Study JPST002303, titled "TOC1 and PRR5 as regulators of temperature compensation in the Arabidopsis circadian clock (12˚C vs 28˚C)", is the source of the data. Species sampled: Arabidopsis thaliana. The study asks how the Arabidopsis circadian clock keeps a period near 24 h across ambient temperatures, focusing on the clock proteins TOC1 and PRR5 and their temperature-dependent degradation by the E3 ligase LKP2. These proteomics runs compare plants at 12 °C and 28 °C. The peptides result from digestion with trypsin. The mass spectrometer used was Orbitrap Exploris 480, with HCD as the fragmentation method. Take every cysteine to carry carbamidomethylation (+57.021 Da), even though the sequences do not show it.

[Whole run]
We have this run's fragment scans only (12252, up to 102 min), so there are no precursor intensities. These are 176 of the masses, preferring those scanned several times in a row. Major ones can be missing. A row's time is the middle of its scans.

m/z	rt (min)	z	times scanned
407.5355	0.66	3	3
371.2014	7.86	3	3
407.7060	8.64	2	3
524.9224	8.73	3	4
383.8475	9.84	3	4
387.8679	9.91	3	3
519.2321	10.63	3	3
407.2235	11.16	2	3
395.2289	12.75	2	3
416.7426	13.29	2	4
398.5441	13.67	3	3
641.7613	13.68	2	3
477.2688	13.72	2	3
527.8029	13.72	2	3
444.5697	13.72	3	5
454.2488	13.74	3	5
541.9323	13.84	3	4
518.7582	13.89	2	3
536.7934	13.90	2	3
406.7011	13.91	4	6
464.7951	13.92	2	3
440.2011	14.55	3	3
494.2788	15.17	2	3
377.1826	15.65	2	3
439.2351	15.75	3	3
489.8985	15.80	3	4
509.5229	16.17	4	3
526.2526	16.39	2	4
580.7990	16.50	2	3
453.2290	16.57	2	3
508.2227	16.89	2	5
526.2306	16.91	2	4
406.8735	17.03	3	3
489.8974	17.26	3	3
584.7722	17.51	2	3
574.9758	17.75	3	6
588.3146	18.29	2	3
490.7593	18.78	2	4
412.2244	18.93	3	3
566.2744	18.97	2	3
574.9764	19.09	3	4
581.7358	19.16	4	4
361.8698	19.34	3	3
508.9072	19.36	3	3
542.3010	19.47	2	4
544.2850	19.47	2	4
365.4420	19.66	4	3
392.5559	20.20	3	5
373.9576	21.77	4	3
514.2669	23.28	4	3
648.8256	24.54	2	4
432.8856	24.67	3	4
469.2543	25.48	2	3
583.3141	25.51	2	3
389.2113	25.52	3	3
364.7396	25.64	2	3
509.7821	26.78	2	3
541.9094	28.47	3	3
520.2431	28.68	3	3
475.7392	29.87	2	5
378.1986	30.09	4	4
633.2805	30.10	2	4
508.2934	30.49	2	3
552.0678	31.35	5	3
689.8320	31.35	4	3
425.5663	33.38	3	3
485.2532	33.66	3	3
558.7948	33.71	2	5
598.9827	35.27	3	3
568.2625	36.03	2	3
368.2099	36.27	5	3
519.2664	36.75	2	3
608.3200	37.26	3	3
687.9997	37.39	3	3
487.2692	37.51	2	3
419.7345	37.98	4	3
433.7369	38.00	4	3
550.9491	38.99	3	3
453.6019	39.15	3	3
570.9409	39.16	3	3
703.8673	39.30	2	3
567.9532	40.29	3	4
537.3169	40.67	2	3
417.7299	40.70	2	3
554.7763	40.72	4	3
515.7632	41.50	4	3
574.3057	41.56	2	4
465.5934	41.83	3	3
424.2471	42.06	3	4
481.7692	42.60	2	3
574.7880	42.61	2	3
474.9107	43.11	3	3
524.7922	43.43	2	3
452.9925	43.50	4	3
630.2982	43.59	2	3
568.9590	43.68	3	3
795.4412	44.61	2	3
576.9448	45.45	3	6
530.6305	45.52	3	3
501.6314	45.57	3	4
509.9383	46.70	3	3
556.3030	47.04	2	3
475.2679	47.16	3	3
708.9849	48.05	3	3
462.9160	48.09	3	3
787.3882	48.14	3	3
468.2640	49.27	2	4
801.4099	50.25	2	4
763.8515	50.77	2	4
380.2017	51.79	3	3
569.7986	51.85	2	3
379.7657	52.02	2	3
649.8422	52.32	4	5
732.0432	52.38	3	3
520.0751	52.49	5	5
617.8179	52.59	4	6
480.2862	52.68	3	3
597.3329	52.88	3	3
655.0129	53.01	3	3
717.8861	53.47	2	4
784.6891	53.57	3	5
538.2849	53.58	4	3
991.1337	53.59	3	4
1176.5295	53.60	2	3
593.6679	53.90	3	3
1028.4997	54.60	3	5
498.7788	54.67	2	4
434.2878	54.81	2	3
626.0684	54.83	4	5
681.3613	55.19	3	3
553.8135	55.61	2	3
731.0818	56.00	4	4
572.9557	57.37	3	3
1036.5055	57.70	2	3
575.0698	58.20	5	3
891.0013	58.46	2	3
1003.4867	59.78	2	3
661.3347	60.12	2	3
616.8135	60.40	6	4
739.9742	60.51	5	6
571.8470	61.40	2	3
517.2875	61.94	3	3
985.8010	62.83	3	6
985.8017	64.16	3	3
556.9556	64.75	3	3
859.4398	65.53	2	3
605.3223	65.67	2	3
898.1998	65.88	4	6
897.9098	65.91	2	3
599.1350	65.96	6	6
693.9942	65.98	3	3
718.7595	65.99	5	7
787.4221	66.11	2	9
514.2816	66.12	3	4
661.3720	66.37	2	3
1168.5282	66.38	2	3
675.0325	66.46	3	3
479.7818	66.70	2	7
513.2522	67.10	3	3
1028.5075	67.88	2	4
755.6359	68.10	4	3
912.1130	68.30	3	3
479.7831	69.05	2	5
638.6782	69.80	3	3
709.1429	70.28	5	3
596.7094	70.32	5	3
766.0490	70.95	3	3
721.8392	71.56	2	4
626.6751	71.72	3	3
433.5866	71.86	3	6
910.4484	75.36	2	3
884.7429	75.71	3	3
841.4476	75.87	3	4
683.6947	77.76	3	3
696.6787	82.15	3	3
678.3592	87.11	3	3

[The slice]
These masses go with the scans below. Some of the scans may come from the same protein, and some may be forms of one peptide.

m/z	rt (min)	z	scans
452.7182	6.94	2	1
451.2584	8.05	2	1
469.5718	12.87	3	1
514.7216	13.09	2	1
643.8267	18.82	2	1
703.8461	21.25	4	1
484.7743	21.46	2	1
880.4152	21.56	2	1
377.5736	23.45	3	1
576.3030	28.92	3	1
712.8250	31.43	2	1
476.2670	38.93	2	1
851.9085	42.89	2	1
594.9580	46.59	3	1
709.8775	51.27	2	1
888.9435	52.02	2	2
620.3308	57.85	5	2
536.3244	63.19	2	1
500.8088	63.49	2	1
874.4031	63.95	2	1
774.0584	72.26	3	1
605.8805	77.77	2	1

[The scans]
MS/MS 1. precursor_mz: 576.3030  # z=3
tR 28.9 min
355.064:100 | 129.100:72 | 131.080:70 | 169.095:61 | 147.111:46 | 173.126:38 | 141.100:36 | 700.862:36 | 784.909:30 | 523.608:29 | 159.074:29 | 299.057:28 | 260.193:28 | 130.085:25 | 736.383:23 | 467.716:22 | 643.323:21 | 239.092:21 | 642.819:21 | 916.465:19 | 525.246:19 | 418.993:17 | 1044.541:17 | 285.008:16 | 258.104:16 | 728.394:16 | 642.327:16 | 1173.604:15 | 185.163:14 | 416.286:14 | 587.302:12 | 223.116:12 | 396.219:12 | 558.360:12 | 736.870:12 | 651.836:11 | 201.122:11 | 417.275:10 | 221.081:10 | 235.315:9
Likeliest peptide: SAPAVQEKDENAAGVIK
Match confidence: secure, 99%
From: Auxin transport protein BIG (BIG, Q9SRU2)
Matched peaks:
129.100 y1-H2O
131.080 a2
147.111 y1
700.862 y13++
784.909 y15++
523.608 y15+++
159.074 b2
260.193 y2
130.085 y1-NH3
736.383 y14++
643.323 y12-NH3++ isotope
642.819 y12-NH3++
916.465 y9
642.327 y12-H2O++
1173.604 y11
416.286 y4
587.302 y11++
396.219 int(PAVQ)
558.360 y6

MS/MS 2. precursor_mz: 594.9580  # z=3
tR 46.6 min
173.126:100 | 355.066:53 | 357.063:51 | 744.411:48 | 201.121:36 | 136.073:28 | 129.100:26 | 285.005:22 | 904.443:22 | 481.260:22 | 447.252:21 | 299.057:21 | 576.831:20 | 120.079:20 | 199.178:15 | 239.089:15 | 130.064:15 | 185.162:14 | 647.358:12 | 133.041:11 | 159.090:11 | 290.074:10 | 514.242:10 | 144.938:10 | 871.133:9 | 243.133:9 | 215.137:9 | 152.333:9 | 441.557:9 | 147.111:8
Likeliest peptide: SLLEGSYECPSLGKDK
Match confidence: probable, 90%
From: Uncharacterized protein (AXX17_At1g57500, A0A178W6H9)
Matched peaks:
173.126 a2
744.411 y7
201.121 b2
136.073 Y immonium
129.100 y1-H2O
904.443 y8
447.252 y4
647.358 y6
133.041 C(cam) immonium
147.111 y1

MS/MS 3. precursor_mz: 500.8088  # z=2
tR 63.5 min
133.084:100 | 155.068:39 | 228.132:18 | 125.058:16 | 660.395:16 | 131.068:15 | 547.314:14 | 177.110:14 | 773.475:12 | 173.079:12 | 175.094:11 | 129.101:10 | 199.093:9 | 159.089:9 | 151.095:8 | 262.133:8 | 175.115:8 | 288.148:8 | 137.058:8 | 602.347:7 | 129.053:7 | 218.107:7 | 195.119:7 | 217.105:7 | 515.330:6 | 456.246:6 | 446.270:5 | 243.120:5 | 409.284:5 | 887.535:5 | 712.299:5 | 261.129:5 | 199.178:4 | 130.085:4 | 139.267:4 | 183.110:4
Likeliest peptide: LNLLTSALR
Match confidence: secure, 99%
From: ER membrane protein complex subunit 2 (AT9943_LOCUS10125, A0A7G2EFN1)
Matched peaks:
228.132 b2
660.395 y6
547.314 y5
773.475 y7
175.115 y1
446.270 y4
887.535 y8

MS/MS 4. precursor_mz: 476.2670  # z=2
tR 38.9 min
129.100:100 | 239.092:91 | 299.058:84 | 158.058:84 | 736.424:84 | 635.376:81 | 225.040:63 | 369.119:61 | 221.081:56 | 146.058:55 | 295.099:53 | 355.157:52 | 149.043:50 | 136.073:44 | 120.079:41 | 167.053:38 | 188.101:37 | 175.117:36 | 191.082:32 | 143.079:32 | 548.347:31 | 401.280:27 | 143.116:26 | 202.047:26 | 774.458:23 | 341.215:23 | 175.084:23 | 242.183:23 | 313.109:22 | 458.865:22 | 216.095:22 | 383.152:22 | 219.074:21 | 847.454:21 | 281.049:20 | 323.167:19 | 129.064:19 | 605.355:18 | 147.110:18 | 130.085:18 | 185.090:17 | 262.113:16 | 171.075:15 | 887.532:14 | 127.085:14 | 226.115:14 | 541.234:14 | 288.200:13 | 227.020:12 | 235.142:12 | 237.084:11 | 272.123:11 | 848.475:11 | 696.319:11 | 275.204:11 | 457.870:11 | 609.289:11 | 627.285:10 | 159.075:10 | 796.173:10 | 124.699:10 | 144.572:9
Likeliest peptide: NTTSFIIR
Match confidence: secure, 99%
From: PRLI-interacting factor A (At5g19900, A0A384LM88)
Matched peaks:
736.424 y6
635.376 y5
120.079 F immonium
188.101 a2
175.117 y1
548.347 y4
401.280 y3
216.095 b2
288.200 y2

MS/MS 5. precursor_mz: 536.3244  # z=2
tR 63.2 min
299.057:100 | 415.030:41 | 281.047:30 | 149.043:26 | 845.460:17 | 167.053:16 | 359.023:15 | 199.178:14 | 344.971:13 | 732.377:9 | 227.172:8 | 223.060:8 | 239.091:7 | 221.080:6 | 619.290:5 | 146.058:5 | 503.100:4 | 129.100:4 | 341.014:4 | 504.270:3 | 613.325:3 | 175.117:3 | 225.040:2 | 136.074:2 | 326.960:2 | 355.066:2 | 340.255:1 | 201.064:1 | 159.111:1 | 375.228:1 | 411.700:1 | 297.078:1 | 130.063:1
Likeliest peptide: LILLDETVR
Match confidence: secure, 99%
From: Uncharacterized protein (AXX17_At1g57500, A0A178W6H9)
Matched peaks:
845.460 y7
199.178 a2
732.377 y6
227.172 b2
619.290 y5
504.270 y4
175.117 y1
340.255 b3
375.228 y3

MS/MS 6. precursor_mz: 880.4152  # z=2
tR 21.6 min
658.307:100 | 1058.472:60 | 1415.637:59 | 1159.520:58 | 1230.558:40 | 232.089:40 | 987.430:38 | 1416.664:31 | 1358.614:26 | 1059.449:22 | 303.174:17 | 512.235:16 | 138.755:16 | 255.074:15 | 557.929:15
Likeliest peptide: SGSIGGAATANNTPEEQR
Match confidence: secure, 99%
From: Protein TIME FOR COFFEE (TIC, Q94KE2)
Matched peaks:
658.307 y5
1058.472 y9
1415.637 y14
1159.520 y10
1230.558 y11
232.089 b3
987.430 y8
1358.614 y13
303.174 y2
512.235 b7-H2O

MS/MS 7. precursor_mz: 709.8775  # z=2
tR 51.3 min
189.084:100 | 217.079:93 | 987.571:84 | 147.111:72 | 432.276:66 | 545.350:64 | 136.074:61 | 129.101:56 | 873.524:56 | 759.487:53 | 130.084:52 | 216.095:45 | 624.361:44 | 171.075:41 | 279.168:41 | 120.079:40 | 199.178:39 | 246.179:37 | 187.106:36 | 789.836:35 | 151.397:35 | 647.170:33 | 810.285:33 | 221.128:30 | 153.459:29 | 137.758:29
Likeliest peptide: SENTNNTLLSVVK
Match confidence: secure, 99%
From: Uncharacterized protein (AXX17_At1g57500, A0A178W6H9)
Matched peaks:
189.084 a2
217.079 b2
987.571 y9
147.111 y1
432.276 y4
129.101 y1-H2O
873.524 y8
759.487 y7
130.084 y1-NH3
216.095 int(NT)
246.179 y2
187.106 int(SV)

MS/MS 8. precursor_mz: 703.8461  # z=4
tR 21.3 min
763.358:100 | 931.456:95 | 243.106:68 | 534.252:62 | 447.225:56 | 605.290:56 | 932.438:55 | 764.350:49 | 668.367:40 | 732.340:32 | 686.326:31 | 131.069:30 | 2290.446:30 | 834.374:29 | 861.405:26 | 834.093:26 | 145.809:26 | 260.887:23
Likeliest peptide: GGQASTTTHSASQPSKNLQPASAASSAGGR
Match confidence: uncertain, 60%
From: Protein TIME FOR COFFEE (TIC, Q94KE2), if the peptide is right
Matched peaks:
763.358 y9
243.106 b3
534.252 y6
447.225 y5
605.290 y7
932.438 b19-H2O++
668.367 int(PSKNLQ)

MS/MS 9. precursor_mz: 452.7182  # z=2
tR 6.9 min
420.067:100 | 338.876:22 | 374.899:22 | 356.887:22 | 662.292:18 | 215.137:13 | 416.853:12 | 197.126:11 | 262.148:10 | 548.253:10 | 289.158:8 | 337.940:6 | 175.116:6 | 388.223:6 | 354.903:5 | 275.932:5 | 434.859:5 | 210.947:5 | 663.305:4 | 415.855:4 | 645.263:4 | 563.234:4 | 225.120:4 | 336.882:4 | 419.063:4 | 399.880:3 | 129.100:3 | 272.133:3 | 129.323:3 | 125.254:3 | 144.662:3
Likeliest peptide: ELNCVNR
Match confidence: secure, 99%
From: Small ribosomal subunit protein uS3c (rps3, P56798)
Matched peaks:
662.292 y5
215.137 a2
548.253 y4
289.158 y2
175.116 y1
388.223 y3
645.263 y5-NH3
225.120 b2-H2O
272.133 y2-NH3

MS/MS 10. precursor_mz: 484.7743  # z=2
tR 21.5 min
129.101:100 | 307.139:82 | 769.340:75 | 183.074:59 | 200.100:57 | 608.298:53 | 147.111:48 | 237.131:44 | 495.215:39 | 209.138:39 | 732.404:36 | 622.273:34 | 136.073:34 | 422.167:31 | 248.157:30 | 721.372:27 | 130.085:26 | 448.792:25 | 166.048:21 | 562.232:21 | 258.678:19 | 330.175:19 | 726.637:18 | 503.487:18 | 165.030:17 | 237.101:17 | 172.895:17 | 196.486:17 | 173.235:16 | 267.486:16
Likeliest peptide: HVEELLTK
Match confidence: secure, 99%
From: Paired amphipathic helix protein Sin3-like 3 (SNL3, O48686)
Matched peaks:
129.101 y1-H2O
608.298 b5
147.111 y1
237.131 b2
495.215 b4
209.138 a2
732.404 y6
248.157 y2
721.372 b6
130.085 y1-NH3

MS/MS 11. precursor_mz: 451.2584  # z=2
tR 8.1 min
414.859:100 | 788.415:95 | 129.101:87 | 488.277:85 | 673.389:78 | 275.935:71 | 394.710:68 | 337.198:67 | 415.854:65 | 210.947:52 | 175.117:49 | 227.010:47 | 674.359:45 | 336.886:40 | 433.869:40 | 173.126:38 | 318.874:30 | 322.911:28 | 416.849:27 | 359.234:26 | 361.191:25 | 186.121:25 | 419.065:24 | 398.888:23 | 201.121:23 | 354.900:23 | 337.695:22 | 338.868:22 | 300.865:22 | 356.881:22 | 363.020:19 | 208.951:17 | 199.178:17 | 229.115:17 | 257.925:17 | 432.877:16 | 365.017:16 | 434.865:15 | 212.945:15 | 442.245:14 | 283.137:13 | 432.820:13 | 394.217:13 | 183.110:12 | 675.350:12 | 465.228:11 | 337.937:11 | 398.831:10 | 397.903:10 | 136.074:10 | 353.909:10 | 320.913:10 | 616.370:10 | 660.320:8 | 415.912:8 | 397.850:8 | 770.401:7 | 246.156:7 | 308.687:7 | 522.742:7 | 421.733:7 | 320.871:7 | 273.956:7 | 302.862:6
Likeliest peptide: IDGKEIAR
Match confidence: secure, 99%
From: Small ribosomal subunit protein uS3c (rps3, P56798)
Matched peaks:
788.415 y7
488.277 y4
673.389 y6
394.710 y7++
337.198 y6++
175.117 y1
359.234 y3
201.121 a2
229.115 b2
442.245 p-H2O++
616.370 y5
770.401 y7-H2O
246.156 y2
308.687 y5++

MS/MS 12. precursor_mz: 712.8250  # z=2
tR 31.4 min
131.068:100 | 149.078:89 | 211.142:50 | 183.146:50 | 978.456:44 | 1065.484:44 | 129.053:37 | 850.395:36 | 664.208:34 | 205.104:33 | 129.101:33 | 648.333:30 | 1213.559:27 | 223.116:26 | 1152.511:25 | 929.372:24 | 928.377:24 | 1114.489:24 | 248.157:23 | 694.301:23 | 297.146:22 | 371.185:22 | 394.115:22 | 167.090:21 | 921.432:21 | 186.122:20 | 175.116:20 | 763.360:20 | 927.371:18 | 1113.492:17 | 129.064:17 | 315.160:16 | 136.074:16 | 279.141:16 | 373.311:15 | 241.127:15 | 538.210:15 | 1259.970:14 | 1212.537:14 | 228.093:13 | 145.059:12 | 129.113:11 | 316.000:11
Likeliest peptide: GAGSSSGASDSSLWR
Match confidence: secure, 99%
From: Uncharacterized protein (AXX17_At1g57500, A0A178W6H9)
Matched peaks:
978.456 y9
1065.484 y10
850.395 y7
648.333 y5
1152.511 y11
921.432 y8
175.116 y1
763.360 y6
129.064 b2
129.113 R immonium

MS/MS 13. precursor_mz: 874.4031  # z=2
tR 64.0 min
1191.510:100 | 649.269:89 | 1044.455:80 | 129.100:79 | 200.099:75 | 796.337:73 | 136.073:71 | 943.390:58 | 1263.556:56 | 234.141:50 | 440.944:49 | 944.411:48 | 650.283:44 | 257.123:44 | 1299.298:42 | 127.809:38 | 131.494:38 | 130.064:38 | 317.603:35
Likeliest peptide: AGATGQAFTFFGDQDSK
Match confidence: probable, 90%
From: DEAD-box ATP-dependent RNA helicase 14 (RH14, Q8H136)
Matched peaks:
1191.510 y10
649.269 y6
1044.455 y9
129.100 y1-H2O
200.099 b3
796.337 y7
943.390 y8
234.141 y2
257.123 int(GQA)

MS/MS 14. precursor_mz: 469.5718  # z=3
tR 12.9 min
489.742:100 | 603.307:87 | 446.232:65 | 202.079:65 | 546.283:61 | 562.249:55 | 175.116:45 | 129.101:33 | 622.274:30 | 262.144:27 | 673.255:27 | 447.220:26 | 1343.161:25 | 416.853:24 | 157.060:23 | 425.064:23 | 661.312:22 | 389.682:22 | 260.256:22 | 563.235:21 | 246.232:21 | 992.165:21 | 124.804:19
Likeliest peptide: SNNLSIRGESSSR
Match confidence: secure, 99%
From: RING-type E3 ubiquitin transferase (AT9943_LOCUS8721, A0A7G2EG31)
Matched peaks:
489.742 y9++
603.307 y11++
446.232 y8++
202.079 b2
546.283 y10++
175.116 y1
622.274 y6
262.144 y2
389.682 y7++

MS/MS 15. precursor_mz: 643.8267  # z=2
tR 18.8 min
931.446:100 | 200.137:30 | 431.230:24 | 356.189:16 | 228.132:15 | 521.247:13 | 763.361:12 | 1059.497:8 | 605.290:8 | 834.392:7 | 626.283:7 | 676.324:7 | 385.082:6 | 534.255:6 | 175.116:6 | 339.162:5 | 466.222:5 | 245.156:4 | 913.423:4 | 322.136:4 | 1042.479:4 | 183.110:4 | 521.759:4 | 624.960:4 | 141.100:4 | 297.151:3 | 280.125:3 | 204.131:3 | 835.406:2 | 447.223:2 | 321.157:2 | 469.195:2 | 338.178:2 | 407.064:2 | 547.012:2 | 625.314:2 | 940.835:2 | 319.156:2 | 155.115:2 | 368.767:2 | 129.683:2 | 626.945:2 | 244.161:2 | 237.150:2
Likeliest peptide: NLQPASAASSAGGR
Match confidence: secure, 99%
From: Protein TIME FOR COFFEE (TIC, Q94KE2)
Matched peaks:
931.446 y11
200.137 a2
356.189 b3
228.132 b2
521.247 y12-H2O++
763.361 y9
1059.497 y12
605.290 y7
834.392 y10
676.324 y8
534.255 y6
175.116 y1
339.162 b3-NH3
466.222 y11++
913.423 y11-H2O
1042.479 y12-NH3
297.151 int(QPA)
447.223 y5
338.178 b3-H2O

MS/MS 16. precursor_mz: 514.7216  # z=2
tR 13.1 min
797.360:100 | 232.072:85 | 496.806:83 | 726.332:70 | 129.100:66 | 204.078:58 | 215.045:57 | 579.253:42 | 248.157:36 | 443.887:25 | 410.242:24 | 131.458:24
Likeliest peptide: ACAFSEDTK
Match confidence: secure, 99%
From: Serine-threonine kinase receptor-associated protein (At1g52730, Q9SSS7)
Matched peaks:
797.360 y7
232.072 b2
726.332 y6
129.100 y1-H2O
204.078 a2
579.253 y5
248.157 y2

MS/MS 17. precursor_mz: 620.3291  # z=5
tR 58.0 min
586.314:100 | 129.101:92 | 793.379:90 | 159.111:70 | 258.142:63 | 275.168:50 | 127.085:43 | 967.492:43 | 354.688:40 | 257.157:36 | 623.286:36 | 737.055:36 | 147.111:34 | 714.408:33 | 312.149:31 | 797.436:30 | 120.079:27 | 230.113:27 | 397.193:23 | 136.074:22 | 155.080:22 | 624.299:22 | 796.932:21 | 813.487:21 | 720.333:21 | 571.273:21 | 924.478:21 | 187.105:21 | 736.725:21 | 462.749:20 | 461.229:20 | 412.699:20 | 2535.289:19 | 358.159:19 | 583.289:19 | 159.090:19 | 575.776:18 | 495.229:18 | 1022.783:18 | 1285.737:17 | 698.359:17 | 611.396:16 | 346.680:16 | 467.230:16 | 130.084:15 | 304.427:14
Likeliest peptide: TQQHQLGPPGFTNVHAVSSAVQVKPVDQK
Match confidence: probable, 90%
From: Protein TIME FOR COFFEE (TIC, Q94KE2)
Matched peaks:
586.314 y5
129.101 y1-H2O
793.379 b7
159.111 int(VS-CO)
258.142 y2-NH3
275.168 y2
127.085 int(GP-CO)
257.157 y2-H2O
623.286 b5
737.055 y21+++ isotope
147.111 y1
714.408 y6
312.149 b5++
797.436 y15++ isotope
120.079 F immonium
230.113 b2
397.193 b7++
155.080 int(GP)
796.932 y15++
813.487 y7
187.105 int(VS)
736.725 y21+++
462.749 y8-NH3++
495.229 b4
467.230 a4
130.084 y1-NH3

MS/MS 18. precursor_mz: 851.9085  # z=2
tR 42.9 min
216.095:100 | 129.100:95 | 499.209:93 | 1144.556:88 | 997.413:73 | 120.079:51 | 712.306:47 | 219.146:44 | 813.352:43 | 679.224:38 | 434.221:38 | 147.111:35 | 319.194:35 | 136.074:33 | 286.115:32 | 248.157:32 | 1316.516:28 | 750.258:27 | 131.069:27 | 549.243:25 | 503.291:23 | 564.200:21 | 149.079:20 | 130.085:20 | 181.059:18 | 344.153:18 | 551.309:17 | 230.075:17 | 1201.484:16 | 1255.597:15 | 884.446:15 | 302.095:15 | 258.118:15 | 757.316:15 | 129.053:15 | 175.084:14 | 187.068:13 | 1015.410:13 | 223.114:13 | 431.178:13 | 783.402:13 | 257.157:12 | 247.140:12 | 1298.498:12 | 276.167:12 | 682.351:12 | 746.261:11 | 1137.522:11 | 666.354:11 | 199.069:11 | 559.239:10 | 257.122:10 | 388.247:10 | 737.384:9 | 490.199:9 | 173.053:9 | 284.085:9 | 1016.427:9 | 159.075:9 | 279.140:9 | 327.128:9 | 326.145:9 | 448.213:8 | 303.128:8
Likeliest peptide: SQSQQPYTTMYLQK
Match confidence: secure, 99%
From: Protein TIME FOR COFFEE (TIC, Q94KE2)
Matched peaks:
216.095 b2
129.100 y1-H2O
1144.556 y9
147.111 y1
136.074 Y immonium
130.085 y1-NH3
344.153 int(QSQ)
551.309 y4
1255.597 y10-NH3
884.446 y7
757.316 int(PYTTMY)
431.178 b4
783.402 y6
257.157 y2-H2O
682.351 y5
199.069 b2-NH3
559.239 b5
388.247 y3
303.128 b3

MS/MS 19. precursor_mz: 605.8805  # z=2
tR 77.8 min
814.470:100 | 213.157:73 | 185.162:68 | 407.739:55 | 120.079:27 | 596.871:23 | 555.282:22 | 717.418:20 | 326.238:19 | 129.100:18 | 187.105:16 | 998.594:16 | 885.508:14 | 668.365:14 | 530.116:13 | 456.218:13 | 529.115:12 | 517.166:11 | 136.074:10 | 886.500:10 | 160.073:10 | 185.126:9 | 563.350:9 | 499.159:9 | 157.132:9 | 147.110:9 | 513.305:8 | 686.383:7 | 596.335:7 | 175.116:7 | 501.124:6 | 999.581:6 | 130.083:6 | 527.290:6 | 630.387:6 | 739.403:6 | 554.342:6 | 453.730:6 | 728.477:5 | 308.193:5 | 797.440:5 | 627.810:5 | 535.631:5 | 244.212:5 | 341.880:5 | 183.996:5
Likeliest peptide: LVIAPPNFVIK
Match confidence: secure, 99%
From: Proteasome subunit beta type-2-B (PBD2, O24633)
Matched peaks:
814.470 y7
213.157 b2
185.162 a2
407.739 y7++
120.079 F immonium
596.871 p-H2O++
555.282 int(PPNFV)
717.418 y6
326.238 b3
129.100 y1-H2O
998.594 y9
885.508 y8
668.365 int(PPNFVI)
456.218 int(PPNF)
185.126 int(IA)
157.132 int(IA-CO)
147.110 y1
130.083 y1-NH3
797.440 y7-NH3

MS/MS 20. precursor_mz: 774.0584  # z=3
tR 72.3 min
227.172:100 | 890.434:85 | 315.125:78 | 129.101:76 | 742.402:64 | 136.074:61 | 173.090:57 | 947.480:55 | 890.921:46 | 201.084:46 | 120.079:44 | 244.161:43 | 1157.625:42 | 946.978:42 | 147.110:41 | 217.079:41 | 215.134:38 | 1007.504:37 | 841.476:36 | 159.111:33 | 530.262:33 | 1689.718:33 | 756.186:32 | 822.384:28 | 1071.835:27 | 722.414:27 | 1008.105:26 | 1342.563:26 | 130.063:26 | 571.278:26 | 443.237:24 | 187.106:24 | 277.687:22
Likeliest peptide: AENLLDTLADKEGKGDGFLGEK
Match confidence: probable, 90%
From: Auxin transport protein BIG (BIG, Q9SRU2)
Matched peaks:
890.434 y17++
315.125 b3
129.101 y1-H2O
173.090 a2
947.480 y18++ isotope
201.084 b2
120.079 F immonium
946.978 y18++
147.110 y1
1007.504 y10
822.384 y8

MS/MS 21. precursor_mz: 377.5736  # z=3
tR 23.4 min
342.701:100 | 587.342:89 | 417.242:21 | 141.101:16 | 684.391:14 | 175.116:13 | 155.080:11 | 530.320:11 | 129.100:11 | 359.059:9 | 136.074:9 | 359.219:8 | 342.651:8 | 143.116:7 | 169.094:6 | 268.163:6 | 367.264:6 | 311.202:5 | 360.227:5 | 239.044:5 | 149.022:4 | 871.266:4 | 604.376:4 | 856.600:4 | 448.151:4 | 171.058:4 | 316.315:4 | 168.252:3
Likeliest peptide: unidentified

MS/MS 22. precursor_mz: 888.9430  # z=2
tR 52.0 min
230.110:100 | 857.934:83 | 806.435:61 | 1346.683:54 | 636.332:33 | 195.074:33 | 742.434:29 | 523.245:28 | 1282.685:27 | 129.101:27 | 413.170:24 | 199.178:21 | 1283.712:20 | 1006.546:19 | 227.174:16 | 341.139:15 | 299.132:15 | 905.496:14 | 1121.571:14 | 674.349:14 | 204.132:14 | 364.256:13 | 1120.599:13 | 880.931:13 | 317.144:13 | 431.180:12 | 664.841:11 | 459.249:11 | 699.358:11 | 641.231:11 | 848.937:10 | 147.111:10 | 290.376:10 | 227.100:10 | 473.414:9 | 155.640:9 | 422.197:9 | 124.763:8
Likeliest peptide: TQSNPENTVGILTM[Oxidation]AGK
Match confidence: secure, 99%
From: 26S proteasome non-ATPase regulatory subunit 4 homolog (RPN10, P55034)
Matched peaks:
230.110 b2
806.435 y8
1346.683 y13
636.332 y6
742.434 y8-CH4SO
523.245 y5
1282.685 y13-CH4SO
129.101 y1-H2O
413.170 b4-H2O
199.178 int(IL-CO)
1006.546 y10
227.174 int(IL)
341.139 int(NPE)
299.132 b3-H2O
905.496 y9
204.132 y2
1120.599 y11
317.144 b3
431.180 b4
664.841 y13-H2O++
459.249 y5-CH4SO
147.111 y1
227.100 int(PE)
422.197 y4

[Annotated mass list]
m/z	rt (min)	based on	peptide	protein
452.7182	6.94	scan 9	ELNCVNR	rps3
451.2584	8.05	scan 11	IDGKEIAR	rps3
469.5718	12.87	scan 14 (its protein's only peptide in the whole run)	SNNLSIRGESSSR	RING-type E3 ubiquitin transferase (A0A7G2EG31) (rests on one peptide)
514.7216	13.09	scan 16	ACAFSEDTK	Serine-threonine kinase receptor-associated protein (Q9SSS7)
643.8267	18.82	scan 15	NLQPASAASSAGGR	TIC
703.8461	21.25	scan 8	GGQASTTTHSASQPSKNLQPASAASSAGGR (uncertain)	TIC, if the peptide is right
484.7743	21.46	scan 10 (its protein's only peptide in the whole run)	HVEELLTK	SNL3 (rests on one peptide)
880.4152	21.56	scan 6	SGSIGGAATANNTPEEQR	TIC
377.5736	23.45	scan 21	unknown	-
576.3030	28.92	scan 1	SAPAVQEKDENAAGVIK	BIG
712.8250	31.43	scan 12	GAGSSSGASDSSLWR	Uncharacterized protein (A0A178W6H9)
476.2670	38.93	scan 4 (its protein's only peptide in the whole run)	NTTSFIIR	PRLI-interacting factor A (A0A384LM88) (rests on one peptide)
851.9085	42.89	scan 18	SQSQQPYTTMYLQK	TIC
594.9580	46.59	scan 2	SLLEGSYECPSLGKDK	Uncharacterized protein (A0A178W6H9)
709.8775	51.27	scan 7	SENTNNTLLSVVK	Uncharacterized protein (A0A178W6H9)
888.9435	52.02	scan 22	TQSNPENTVGILTM[Oxidation]AGK	RPN10
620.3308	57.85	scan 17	TQQHQLGPPGFTNVHAVSSAVQVKPVDQK	TIC
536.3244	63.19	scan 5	LILLDETVR	Uncharacterized protein (A0A178W6H9)
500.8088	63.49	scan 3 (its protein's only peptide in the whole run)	LNLLTSALR	ER membrane protein complex subunit 2 (A0A7G2EFN1) (rests on one peptide)
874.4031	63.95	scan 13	AGATGQAFTFFGDQDSK	RH14
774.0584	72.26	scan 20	AENLLDTLADKEGKGDGFLGEK	BIG
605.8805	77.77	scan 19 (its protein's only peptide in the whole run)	LVIAPPNFVIK	PBD2 (rests on one peptide)

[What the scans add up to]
- Scans 1 and 20: 2 peptides of Auxin transport protein BIG (BIG, Q9SRU2). These scans cover residues 3831-3847 and 4617-4638 of its 5098 residues.
- Scans 2, 5, 7 and 12: 4 peptides of Uncharacterized protein (AXX17_At1g57500, A0A178W6H9). These scans cover residues 64-78, 139-147, 231-246 and 250-262 of its 669 residues.
- Scans 6, 15, 17 and 18: 4 peptides of Protein TIME FOR COFFEE (TIC, Q94KE2). These scans cover residues 1093-1110, 1191-1204, 1394-1407 and 1517-1545 of its 1550 residues. Scan 8 may belong here too.
- Scans 9 and 11: 2 peptides of Small ribosomal subunit protein uS3c (rps3, P56798). These scans cover residues 102-108 and 168-175 of its 218 residues.